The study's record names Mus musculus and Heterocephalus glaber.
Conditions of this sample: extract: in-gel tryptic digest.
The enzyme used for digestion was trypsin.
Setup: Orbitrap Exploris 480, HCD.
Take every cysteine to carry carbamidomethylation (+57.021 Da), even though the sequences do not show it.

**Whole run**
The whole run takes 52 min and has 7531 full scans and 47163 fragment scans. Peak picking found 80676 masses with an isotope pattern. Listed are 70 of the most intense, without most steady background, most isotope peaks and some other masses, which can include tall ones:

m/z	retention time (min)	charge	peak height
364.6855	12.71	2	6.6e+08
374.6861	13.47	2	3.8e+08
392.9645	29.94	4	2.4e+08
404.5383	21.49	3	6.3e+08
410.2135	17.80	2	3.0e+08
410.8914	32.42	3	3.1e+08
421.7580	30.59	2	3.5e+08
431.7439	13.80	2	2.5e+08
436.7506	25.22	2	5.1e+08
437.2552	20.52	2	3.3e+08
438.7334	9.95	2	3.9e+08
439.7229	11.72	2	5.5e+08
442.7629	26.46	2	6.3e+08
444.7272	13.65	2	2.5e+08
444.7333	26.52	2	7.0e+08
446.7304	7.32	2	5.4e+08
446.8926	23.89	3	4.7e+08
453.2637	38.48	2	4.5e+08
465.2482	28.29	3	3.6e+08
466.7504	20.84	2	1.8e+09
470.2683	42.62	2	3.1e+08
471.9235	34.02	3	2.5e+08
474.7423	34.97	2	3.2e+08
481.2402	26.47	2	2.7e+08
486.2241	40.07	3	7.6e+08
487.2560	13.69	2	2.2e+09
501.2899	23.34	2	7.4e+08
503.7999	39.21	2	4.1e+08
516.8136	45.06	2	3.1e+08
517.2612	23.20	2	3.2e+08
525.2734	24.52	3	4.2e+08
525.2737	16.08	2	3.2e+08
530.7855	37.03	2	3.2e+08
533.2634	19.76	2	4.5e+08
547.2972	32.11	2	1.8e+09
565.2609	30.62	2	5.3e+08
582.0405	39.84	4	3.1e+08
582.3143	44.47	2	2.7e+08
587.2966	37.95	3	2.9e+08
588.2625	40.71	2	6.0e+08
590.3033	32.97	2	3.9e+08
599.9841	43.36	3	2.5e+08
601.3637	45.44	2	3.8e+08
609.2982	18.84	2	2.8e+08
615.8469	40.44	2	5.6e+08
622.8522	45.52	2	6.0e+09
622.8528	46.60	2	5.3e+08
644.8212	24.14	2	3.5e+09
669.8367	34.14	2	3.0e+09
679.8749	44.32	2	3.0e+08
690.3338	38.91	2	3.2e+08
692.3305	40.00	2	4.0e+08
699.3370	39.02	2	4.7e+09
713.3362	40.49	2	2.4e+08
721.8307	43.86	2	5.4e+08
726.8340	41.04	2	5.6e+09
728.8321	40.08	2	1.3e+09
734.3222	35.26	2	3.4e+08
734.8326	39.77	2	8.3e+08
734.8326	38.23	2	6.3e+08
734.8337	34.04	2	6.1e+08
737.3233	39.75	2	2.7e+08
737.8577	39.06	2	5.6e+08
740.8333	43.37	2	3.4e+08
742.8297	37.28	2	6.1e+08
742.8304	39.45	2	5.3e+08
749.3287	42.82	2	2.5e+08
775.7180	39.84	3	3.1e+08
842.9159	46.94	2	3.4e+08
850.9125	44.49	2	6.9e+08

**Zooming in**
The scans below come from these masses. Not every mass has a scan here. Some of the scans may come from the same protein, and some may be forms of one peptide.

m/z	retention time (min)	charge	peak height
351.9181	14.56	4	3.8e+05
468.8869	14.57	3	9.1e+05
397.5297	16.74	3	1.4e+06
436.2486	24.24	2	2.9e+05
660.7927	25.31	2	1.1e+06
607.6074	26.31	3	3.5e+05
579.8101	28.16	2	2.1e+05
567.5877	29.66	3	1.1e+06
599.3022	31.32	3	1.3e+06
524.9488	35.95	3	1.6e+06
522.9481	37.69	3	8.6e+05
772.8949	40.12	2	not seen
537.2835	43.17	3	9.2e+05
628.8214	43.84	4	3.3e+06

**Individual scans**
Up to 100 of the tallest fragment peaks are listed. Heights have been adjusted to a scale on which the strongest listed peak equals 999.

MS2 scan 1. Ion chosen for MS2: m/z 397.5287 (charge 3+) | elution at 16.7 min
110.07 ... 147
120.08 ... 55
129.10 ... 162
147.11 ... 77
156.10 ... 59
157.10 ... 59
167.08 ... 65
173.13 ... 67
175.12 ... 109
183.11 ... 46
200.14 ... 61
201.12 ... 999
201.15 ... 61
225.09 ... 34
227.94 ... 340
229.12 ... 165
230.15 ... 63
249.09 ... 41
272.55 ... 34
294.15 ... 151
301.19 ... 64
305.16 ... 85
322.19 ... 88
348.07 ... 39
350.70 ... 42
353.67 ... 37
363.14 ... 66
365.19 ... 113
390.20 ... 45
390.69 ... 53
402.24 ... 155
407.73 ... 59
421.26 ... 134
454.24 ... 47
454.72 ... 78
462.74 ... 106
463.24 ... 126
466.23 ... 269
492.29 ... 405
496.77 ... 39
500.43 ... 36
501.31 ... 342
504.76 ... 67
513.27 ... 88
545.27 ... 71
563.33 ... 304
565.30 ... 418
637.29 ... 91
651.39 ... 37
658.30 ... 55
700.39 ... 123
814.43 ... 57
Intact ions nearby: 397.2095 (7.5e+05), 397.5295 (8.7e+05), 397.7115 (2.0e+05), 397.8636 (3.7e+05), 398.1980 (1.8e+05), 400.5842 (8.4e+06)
Ranked matches:
#1 TM[Oxidation]QNHAAVFR: 99%
From: Succinate dehydrogenase [ubiquinone] flavoprotein subunit, mitochondrial (Sdha, G5BPG8, Heterocephalus glaber)
Assigned peaks: H immonium (110.07), F immonium (120.08), y1 (175.12), b2 (249.09), y2-NH3 (305.16), y2 (322.19), y6²⁺ (350.70), y7²⁺ (407.73), y3 (421.26), y8-NH3²⁺ (463.24), y4 (492.29), y9-CH4SO²⁺ (513.27), y9²⁺ (545.27), y5 (563.33), y6 (700.39), y7 (814.43)

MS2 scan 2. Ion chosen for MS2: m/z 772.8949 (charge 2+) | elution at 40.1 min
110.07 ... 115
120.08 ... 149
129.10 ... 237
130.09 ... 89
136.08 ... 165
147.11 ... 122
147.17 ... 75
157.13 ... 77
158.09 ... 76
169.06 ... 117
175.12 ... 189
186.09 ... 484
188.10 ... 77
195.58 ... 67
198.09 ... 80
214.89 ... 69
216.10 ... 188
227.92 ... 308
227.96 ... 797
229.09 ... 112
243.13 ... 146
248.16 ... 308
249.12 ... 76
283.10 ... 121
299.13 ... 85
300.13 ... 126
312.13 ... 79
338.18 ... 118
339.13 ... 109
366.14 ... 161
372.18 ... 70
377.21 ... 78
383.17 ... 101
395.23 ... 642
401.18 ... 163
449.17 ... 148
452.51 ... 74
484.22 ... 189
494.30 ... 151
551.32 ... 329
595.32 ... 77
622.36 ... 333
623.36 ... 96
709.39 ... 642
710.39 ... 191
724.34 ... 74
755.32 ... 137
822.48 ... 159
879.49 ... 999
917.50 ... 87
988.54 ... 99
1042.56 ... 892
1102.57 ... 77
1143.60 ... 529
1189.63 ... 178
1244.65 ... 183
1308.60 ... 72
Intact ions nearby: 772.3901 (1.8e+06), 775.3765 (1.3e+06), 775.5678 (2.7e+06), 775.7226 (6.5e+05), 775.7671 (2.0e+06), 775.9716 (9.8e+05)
Ranked matches:
#1 ANNTTYGLSAGVFTK as its M+1 isotope: 99%
From: aldehyde dehydrogenase (NAD(+)) (GW7_17324, G5AS28, Heterocephalus glaber)
Assigned peaks: F immonium (120.08), y1-H2O (129.10), y1-NH3 (130.09), Y immonium (136.08), y1 (147.11), a2 (158.09), b2-NH3 (169.06), b2 (186.09), int NT-CO (188.10), int NT-H2O (198.09), int NT (216.10), int NN (229.09), y2 (248.16), int FT (249.12), b3-NH3 (283.10), b3 (300.13), y3-H2O (377.21), b4-H2O (383.17), y3 (395.23), b4 (401.18), b5-H2O (484.22), y4 (494.30), y5 (551.32), y6 (622.36), y7 (709.39), y8 (822.48), y9 (879.49), y10 (1042.56), y11 (1143.60), y12 (1244.65)

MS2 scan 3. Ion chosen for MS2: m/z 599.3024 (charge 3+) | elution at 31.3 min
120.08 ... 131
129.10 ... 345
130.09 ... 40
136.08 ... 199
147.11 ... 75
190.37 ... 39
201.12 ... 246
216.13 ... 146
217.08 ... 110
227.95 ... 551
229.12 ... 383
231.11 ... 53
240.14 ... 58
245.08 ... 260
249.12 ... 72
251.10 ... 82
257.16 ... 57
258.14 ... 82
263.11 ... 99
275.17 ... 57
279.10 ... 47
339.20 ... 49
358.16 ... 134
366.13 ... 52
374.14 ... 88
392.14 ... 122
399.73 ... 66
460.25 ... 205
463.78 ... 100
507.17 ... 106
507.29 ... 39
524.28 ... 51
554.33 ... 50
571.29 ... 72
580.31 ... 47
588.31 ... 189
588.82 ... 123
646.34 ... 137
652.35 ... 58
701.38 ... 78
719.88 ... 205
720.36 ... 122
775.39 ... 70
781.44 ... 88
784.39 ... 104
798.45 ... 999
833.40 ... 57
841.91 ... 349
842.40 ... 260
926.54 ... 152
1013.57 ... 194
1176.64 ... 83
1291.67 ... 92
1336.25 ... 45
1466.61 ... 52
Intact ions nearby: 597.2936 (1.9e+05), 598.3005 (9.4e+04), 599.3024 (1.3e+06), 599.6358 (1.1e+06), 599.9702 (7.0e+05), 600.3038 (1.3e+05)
Ranked matches:
#1 IDEFDYSKPIQGQQK: 99%
From: Succinate dehydrogenase [ubiquinone] flavoprotein subunit, mitochondrial (Sdha, G5BPG8, Heterocephalus glaber)
Assigned peaks: F immonium (120.08), y1-H2O (129.10), y1-NH3 (130.09), Y immonium (136.08), y1 (147.11), a2 (201.12), int SK (216.13), int DE-CO (217.08), b2 (229.12), int DE (245.08), int YS (251.10), y2-H2O (257.16), y2-NH3 (258.14), int FD (263.11), y2 (275.17), int DY (279.10), int PIQ (339.20), b3 (358.16), int DYS (366.13), int DEF-H2O (374.14), int DEF (392.14), y7²⁺ (399.73), y4 (460.25), y8²⁺ (463.78), int DEFD (507.17), y9²⁺ (507.29), int PIQGQ (524.28), y5-NH3 (571.29), y10-NH3²⁺ (580.31), y5 (588.31), y10²⁺ (588.82), y11²⁺ (646.34), int PIQGQQ (652.35), y6 (701.38), y12²⁺ (719.88), y13-H2O²⁺ (775.39), y13²⁺ (784.39), y7 (798.45), y14-NH3²⁺ (833.40), y14²⁺ (841.91), y8 (926.54), y9 (1013.57), y10 (1176.64), y11 (1291.67)

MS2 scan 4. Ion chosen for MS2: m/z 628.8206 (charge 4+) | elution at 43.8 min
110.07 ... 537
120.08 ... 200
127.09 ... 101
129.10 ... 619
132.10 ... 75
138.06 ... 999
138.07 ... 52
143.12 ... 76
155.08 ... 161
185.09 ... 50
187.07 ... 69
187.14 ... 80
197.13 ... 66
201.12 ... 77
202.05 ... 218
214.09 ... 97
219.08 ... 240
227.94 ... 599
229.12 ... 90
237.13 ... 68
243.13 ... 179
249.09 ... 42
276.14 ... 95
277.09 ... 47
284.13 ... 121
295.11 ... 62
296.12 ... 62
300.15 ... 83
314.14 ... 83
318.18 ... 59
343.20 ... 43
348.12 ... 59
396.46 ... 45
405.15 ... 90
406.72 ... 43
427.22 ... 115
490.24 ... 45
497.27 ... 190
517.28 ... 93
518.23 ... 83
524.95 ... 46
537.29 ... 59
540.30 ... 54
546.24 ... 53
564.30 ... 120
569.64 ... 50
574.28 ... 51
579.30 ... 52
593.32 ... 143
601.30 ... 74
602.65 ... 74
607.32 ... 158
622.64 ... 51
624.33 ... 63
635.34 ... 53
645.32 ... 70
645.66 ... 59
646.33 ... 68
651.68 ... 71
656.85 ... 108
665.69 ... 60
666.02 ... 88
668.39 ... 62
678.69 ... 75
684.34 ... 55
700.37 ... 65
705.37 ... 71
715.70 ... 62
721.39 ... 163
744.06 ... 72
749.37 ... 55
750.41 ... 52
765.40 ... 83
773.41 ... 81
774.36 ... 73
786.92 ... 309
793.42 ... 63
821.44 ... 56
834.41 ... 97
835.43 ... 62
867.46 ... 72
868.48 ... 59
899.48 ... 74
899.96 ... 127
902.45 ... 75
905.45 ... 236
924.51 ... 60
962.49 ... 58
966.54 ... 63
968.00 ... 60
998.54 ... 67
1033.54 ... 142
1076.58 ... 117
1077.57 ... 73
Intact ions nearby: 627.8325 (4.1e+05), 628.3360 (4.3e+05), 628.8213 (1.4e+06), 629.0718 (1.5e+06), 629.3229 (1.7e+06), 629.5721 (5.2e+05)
Ranked matches:
#1 AM[Oxidation]EGIFM[Oxidation]KPSELLKAEAHHVEL: 99%
From: Stromal cell-derived factor 2 (Sdf2, G5BVH9, Heterocephalus glaber)
Assigned peaks: H immonium (110.07), F immonium (120.08), y1 (132.10), b2-CH4SO (155.08), b2 (219.08), y2-H2O (243.13), b3-CH4SO (284.13), int EGI (300.15), int PSE (314.14), int GIF (318.18), b3 (348.12), b4 (405.15), y4 (497.27), y9²⁺ (517.28), b5 (518.23), y14³⁺ (524.95), int PSELL (540.30), b6-CH4SO (601.30), y17³⁺ (665.69), int PSELLK (668.39), y6 (705.37), y20³⁺ (765.40), y14²⁺ (786.92), y7 (834.41), y8 (905.45), y9 (1033.54)

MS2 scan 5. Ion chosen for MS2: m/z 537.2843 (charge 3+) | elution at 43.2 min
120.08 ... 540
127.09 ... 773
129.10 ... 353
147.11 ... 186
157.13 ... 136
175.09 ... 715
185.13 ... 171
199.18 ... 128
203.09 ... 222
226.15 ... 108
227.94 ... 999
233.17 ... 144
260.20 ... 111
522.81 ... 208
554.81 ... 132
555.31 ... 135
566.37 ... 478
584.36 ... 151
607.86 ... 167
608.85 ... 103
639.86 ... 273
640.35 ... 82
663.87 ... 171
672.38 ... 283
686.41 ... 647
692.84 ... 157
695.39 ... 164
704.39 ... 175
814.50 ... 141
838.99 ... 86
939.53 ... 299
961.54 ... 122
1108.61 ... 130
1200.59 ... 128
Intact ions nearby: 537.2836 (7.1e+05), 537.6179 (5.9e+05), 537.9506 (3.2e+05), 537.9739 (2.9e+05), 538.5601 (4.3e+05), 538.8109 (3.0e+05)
Ranked matches:
#1 AMEGIFM[Oxidation]KPSELLK: 99%
From: Stromal cell-derived factor 2 (Sdf2, G5BVH9, Heterocephalus glaber)
Assigned peaks: F immonium (120.08), y1-H2O (129.10), y1 (147.11), a2 (175.09), b2 (203.09), int KP (226.15), y2 (260.20), y9-CH4SO²⁺ (522.81), y9²⁺ (554.81), y9²⁺+i (555.31), y11-CH4SO²⁺ (607.86), y11²⁺ (639.86), y12-CH4SO²⁺ (672.38), y6 (686.41), y12-H2O²⁺ (695.39), y12²⁺ (704.39), y7 (814.50), y8 (961.54), y9 (1108.61)

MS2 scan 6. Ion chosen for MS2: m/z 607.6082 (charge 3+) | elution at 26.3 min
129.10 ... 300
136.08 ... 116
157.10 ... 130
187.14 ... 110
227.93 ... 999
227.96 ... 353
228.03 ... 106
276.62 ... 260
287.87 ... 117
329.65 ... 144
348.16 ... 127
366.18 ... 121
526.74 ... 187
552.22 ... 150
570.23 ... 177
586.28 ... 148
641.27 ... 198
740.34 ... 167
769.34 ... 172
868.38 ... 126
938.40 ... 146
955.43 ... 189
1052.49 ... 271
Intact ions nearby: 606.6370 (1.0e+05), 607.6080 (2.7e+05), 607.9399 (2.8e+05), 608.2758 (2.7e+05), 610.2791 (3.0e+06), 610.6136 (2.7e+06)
Ranked matches:
#1 EVHGM[Oxidation]AQPSQNNFW[Dioxidation]K: 35%
#2 another sequence or form: 65%
From: Stromal cell-derived factor 2 (Sdf2, G5BVH9, Heterocephalus glaber), if the peptide is right
Assigned peaks: y1-H2O (129.10), b5-H2O²⁺ (276.62), b3-H2O (348.16), b3 (366.18), y8²⁺ (526.74), b5-H2O (552.22), b5 (570.23), b6 (641.27), y5 (740.34), b7 (769.34), y7-NH3 (938.40), y7 (955.43), y8 (1052.49)

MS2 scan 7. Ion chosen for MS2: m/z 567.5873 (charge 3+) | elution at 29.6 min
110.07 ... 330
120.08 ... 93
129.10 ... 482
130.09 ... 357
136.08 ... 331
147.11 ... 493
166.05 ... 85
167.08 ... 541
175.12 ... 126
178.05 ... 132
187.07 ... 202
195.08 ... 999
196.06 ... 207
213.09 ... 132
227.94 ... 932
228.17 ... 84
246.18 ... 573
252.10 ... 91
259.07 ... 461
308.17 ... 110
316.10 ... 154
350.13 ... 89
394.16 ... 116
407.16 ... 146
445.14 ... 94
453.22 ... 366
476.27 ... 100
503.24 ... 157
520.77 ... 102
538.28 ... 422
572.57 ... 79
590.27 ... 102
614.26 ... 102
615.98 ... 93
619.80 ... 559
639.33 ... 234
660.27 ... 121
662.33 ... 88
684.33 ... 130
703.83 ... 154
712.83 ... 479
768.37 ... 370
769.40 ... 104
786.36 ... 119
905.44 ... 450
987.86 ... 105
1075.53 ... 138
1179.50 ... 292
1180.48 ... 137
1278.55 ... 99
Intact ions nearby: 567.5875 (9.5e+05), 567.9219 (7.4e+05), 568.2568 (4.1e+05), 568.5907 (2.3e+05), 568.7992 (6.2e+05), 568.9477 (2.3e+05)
Ranked matches:
#1 EM[Oxidation]GEYGLHEYTEVK: 99%
From: aldehyde dehydrogenase (NAD(+)) (GW7_17324, G5AS28, Heterocephalus glaber)
Assigned peaks: H immonium (110.07), y1-H2O (129.10), y1-NH3 (130.09), Y immonium (136.08), y1 (147.11), int GE (187.07), b2-CH4SO (213.09), y2-H2O (228.17), y2 (246.18), b2-H2O (259.07), int GLH (308.17), b3-H2O (316.10), int GEY (350.13), int EYT (394.16), int GEYG (407.16), b4-H2O (445.14), y7²⁺ (453.22), y4 (476.27), y9²⁺ (538.28), y10²⁺ (619.80), y5 (639.33), y11²⁺ (684.33), y12-H2O²⁺ (703.83), y12²⁺ (712.83), y6 (768.37), y13²⁺ (786.36), y7 (905.44), y9 (1075.53)

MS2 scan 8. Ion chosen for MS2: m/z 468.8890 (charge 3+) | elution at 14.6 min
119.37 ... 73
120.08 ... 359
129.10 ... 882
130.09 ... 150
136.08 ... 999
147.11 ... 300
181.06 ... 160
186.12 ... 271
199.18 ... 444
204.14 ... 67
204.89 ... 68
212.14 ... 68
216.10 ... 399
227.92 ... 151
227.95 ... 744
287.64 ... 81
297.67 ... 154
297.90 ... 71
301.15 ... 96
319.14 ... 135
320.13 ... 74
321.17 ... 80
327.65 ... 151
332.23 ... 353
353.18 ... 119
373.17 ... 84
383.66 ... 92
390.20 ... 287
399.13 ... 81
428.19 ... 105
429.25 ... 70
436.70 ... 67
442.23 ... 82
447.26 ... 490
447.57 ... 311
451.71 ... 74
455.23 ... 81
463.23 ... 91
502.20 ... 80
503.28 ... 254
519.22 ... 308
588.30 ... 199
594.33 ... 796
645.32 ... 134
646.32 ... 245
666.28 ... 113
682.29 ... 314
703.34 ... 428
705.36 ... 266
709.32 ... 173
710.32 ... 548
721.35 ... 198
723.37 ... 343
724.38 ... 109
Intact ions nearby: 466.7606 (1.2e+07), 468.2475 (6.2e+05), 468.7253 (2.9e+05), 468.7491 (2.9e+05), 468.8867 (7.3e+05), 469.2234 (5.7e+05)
Ranked matches:
#1 M[Oxidation]KENYEFDGKK: 99%
From: long-chain-fatty-acid--CoA ligase (Slc27a2, A0AAX6NRP6, Heterocephalus glaber)
Assigned peaks: F immonium (120.08), y1-H2O (129.10), y1-NH3 (130.09), Y immonium (136.08), y1 (147.11), y5²⁺ (297.67), int DGK (301.15), y6-H2O²⁺ (353.18), y4-H2O (429.25), y4 (447.26), b4-CH4SO (455.23), b4-NH3 (502.20), b4 (519.22), y5 (594.33), b5 (682.29), y6-H2O (705.36), y6 (723.37)

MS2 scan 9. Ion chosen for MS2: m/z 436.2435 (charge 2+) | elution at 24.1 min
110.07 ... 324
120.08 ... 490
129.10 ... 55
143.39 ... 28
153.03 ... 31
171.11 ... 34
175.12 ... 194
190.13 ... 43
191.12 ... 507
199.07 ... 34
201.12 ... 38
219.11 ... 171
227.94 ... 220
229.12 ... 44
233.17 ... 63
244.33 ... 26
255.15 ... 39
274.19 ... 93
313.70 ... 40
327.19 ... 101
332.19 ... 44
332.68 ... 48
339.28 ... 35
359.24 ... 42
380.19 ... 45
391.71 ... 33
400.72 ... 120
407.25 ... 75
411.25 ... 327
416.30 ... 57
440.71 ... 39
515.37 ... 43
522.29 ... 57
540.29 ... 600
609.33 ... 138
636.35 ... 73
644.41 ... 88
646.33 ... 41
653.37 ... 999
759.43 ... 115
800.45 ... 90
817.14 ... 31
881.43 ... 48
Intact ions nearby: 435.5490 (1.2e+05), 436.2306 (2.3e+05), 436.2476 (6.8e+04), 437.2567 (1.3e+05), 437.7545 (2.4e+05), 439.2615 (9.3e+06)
Ranked matches:
#1 AFLEHVR: 99%
From: long-chain-fatty-acid--CoA ligase (Slc27a2, A0AAX6NRP6, Heterocephalus glaber)
Assigned peaks: H immonium (110.07), F immonium (120.08), y1 (175.12), a2 (191.12), b2 (219.11), y2 (274.19), y5²⁺ (327.19), b3 (332.19), int LEH (380.19), y6²⁺ (400.72), y3 (411.25), y4 (540.29), y5-NH3 (636.35), y5 (653.37), y6 (800.45)

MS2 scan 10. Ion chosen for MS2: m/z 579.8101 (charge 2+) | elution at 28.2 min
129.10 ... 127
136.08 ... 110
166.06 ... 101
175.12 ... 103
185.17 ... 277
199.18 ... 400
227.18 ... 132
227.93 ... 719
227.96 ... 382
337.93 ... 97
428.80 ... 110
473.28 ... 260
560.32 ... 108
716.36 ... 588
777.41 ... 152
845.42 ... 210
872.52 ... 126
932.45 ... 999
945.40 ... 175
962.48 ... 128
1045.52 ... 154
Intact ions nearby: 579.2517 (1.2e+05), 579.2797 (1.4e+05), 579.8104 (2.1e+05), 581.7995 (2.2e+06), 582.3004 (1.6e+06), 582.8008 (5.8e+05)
Ranked matches:
#1 LLSEGADINAR: 99%
From: Mitochondrial disaggregase (GW7_07745, G5AVU0, Heterocephalus glaber)
Assigned peaks: y1 (175.12), a2 (199.18), b2 (227.18), y4 (473.28), y7 (716.36), y8 (845.42), y9 (932.45), y10 (1045.52)

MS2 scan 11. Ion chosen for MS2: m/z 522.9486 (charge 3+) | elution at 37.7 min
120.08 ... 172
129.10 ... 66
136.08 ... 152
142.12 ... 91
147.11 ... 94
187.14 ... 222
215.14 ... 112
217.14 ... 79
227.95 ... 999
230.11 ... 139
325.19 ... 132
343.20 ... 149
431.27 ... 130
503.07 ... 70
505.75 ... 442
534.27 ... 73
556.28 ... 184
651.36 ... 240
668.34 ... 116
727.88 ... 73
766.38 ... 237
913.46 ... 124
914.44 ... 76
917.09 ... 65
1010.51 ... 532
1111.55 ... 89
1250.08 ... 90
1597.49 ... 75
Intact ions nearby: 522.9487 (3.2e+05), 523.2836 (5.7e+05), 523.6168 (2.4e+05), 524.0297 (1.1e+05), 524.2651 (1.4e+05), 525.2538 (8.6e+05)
Ranked matches:
#1 ITQLTPFN[Deamidated]GYAGRK: 99%
From: long-chain-fatty-acid--CoA ligase (Slc27a2, A0AAX6NRP6, Heterocephalus glaber)
Assigned peaks: F immonium (120.08), y1-H2O (129.10), Y immonium (136.08), y1 (147.11), a2 (187.14), b2 (215.14), int TQ (230.11), b3-H2O (325.19), b3 (343.20), y4 (431.27), y9²⁺ (505.75), y10²⁺ (556.28), y6 (651.36), y12-NH3²⁺ (668.34), y7 (766.38), y8 (913.46), y9 (1010.51), y10 (1111.55)

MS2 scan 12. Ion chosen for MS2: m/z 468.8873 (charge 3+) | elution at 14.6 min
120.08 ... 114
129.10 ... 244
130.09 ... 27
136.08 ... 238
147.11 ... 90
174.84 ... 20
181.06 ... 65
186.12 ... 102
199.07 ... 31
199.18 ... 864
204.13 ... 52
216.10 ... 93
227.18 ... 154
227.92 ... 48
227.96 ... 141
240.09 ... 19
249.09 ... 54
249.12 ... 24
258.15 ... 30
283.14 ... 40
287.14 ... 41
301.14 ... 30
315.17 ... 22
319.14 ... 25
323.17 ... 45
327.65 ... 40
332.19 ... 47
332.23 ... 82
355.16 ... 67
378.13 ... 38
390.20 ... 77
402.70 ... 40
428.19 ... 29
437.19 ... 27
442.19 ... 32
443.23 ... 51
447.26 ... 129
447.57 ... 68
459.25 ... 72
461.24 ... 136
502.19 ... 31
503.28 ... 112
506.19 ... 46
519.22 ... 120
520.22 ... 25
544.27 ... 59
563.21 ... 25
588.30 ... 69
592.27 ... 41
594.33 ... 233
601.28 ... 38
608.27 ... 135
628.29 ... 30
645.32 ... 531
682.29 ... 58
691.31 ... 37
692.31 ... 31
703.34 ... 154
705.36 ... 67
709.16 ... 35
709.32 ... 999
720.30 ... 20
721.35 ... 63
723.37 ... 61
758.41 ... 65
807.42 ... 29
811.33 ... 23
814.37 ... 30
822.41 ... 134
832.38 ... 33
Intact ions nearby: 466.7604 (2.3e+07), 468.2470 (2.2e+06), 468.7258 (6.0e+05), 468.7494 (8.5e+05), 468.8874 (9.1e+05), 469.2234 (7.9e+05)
Same precursor as scan 8 and at about the same time. The peaks in common include that scan's b4, b5, y1, y4, y5 and y6.
Ranked matches:
#1 M[Oxidation]KENYEFDGKK: 98%
From: long-chain-fatty-acid--CoA ligase (Slc27a2, A0AAX6NRP6, Heterocephalus glaber)
Assigned peaks: F immonium (120.08), y1-H2O (129.10), y1-NH3 (130.09), Y immonium (136.08), y1 (147.11), y3 (332.23), y4 (447.26), b4-NH3 (502.19), b4 (519.22), y5 (594.33), b5 (682.29), y6-H2O (705.36), y6 (723.37), b6 (811.33)

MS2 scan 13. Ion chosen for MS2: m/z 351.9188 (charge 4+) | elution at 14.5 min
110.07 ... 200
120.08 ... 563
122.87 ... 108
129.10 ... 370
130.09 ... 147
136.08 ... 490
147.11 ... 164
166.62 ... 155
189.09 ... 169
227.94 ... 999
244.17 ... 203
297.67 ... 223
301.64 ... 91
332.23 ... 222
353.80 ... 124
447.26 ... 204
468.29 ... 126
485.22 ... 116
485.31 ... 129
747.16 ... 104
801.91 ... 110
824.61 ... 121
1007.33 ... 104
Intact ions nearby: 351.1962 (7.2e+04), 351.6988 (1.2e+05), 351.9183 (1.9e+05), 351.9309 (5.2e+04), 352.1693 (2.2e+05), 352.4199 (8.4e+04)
The same neutral mass as scan 8, in a different charge state and at about the same time. Recurring here: that scan's y1, y4 and y5²⁺.
Ranked matches:
#1 M[Oxidation]KENYEFDGKK: 90%
From: long-chain-fatty-acid--CoA ligase (Slc27a2, A0AAX6NRP6, Heterocephalus glaber)
Assigned peaks: F immonium (120.08), y1-H2O (129.10), y1-NH3 (130.09), Y immonium (136.08), y1 (147.11), y3²⁺ (166.62), y5²⁺ (297.67), y3 (332.23), y4 (447.26)

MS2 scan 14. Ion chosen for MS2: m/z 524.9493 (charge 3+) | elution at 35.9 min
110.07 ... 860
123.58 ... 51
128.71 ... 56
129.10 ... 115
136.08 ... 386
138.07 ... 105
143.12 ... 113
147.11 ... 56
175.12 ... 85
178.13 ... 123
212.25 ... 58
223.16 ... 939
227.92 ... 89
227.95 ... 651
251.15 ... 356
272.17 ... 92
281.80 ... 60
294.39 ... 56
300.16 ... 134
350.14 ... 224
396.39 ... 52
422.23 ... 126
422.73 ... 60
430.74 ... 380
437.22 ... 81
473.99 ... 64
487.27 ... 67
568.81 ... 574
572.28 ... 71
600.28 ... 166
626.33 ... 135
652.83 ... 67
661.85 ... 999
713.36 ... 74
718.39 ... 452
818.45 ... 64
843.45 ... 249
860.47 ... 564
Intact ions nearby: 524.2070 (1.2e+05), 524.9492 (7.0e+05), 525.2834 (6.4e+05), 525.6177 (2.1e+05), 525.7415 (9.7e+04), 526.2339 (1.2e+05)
Ranked matches:
#1 HIADYLPTYARPR: 99%
From: long-chain-fatty-acid--CoA ligase (Slc27a2, A0AAX6NRP6, Heterocephalus glaber)
Assigned peaks: H immonium (110.07), Y immonium (136.08), y1 (175.12), a2 (223.16), b2 (251.15), y2 (272.17), int IAD (300.16), int ADY (350.14), y7-NH3²⁺ (422.23), y7²⁺ (430.74), b4 (437.22), y8²⁺ (487.27), y9²⁺ (568.81), a5 (572.28), b5 (600.28), y10²⁺ (626.33), y11-H2O²⁺ (652.83), y11²⁺ (661.85), b6 (713.36), y12²⁺ (718.39), y7-NH3 (843.45), y7 (860.47)

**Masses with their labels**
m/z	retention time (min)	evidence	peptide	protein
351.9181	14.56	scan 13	M[Oxidation]KENYEFDGKK	Slc27a2
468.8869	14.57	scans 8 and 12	M[Oxidation]KENYEFDGKK	Slc27a2
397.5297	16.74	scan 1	TM[Oxidation]QNHAAVFR	Sdha
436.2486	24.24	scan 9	AFLEHVR	Slc27a2
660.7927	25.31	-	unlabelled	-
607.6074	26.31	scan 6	EVHGM[Oxidation]AQPSQNNFW[Dioxidation]K (only a guess)	Sdf2, if the peptide is right
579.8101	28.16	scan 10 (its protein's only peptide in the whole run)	LLSEGADINAR	Mitochondrial disaggregase (G5AVU0) (rests on one peptide)
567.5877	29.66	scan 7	EM[Oxidation]GEYGLHEYTEVK	aldehyde dehydrogenase (NAD(+)) (G5AS28)
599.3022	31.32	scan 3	IDEFDYSKPIQGQQK	Sdha
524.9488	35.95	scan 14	HIADYLPTYARPR	Slc27a2
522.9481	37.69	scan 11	ITQLTPFN[Deamidated]GYAGRK	Slc27a2
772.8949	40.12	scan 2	ANNTTYGLSAGVFTK as its M+1 isotope	aldehyde dehydrogenase (NAD(+)) (G5AS28)
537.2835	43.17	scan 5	AMEGIFM[Oxidation]KPSELLK	Sdf2
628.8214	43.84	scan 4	AM[Oxidation]EGIFM[Oxidation]KPSELLKAEAHHVEL	Sdf2

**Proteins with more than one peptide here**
- Scans 1 and 3: 2 peptides of Succinate dehydrogenase [ubiquinone] flavoprotein subunit, mitochondrial (Sdha, G5BPG8, Heterocephalus glaber). These scans cover residues 519-528 and 602-616 of its 665 residues.
- Scans 2 and 7: 2 peptides of aldehyde dehydrogenase (NAD(+)) (GW7_17324, G5AS28, Heterocephalus glaber). These scans cover residues 421-435 and 477-490 of its 501 residues.
- Scans 4 and 5: 2 peptides of Stromal cell-derived factor 2 (Sdf2, G5BVH9, Heterocephalus glaber). These scans cover residues 190-211 of its 211 residues. Scan 6 may belong here too.
- Scans 8, 9, 11, 12, 13 and 14: 4 peptides of long-chain-fatty-acid--CoA ligase (Slc27a2, A0AAX6NRP6, Heterocephalus glaber). These scans cover residues 58-64, 428-441, 530-540 and 544-556 of its 619 residues.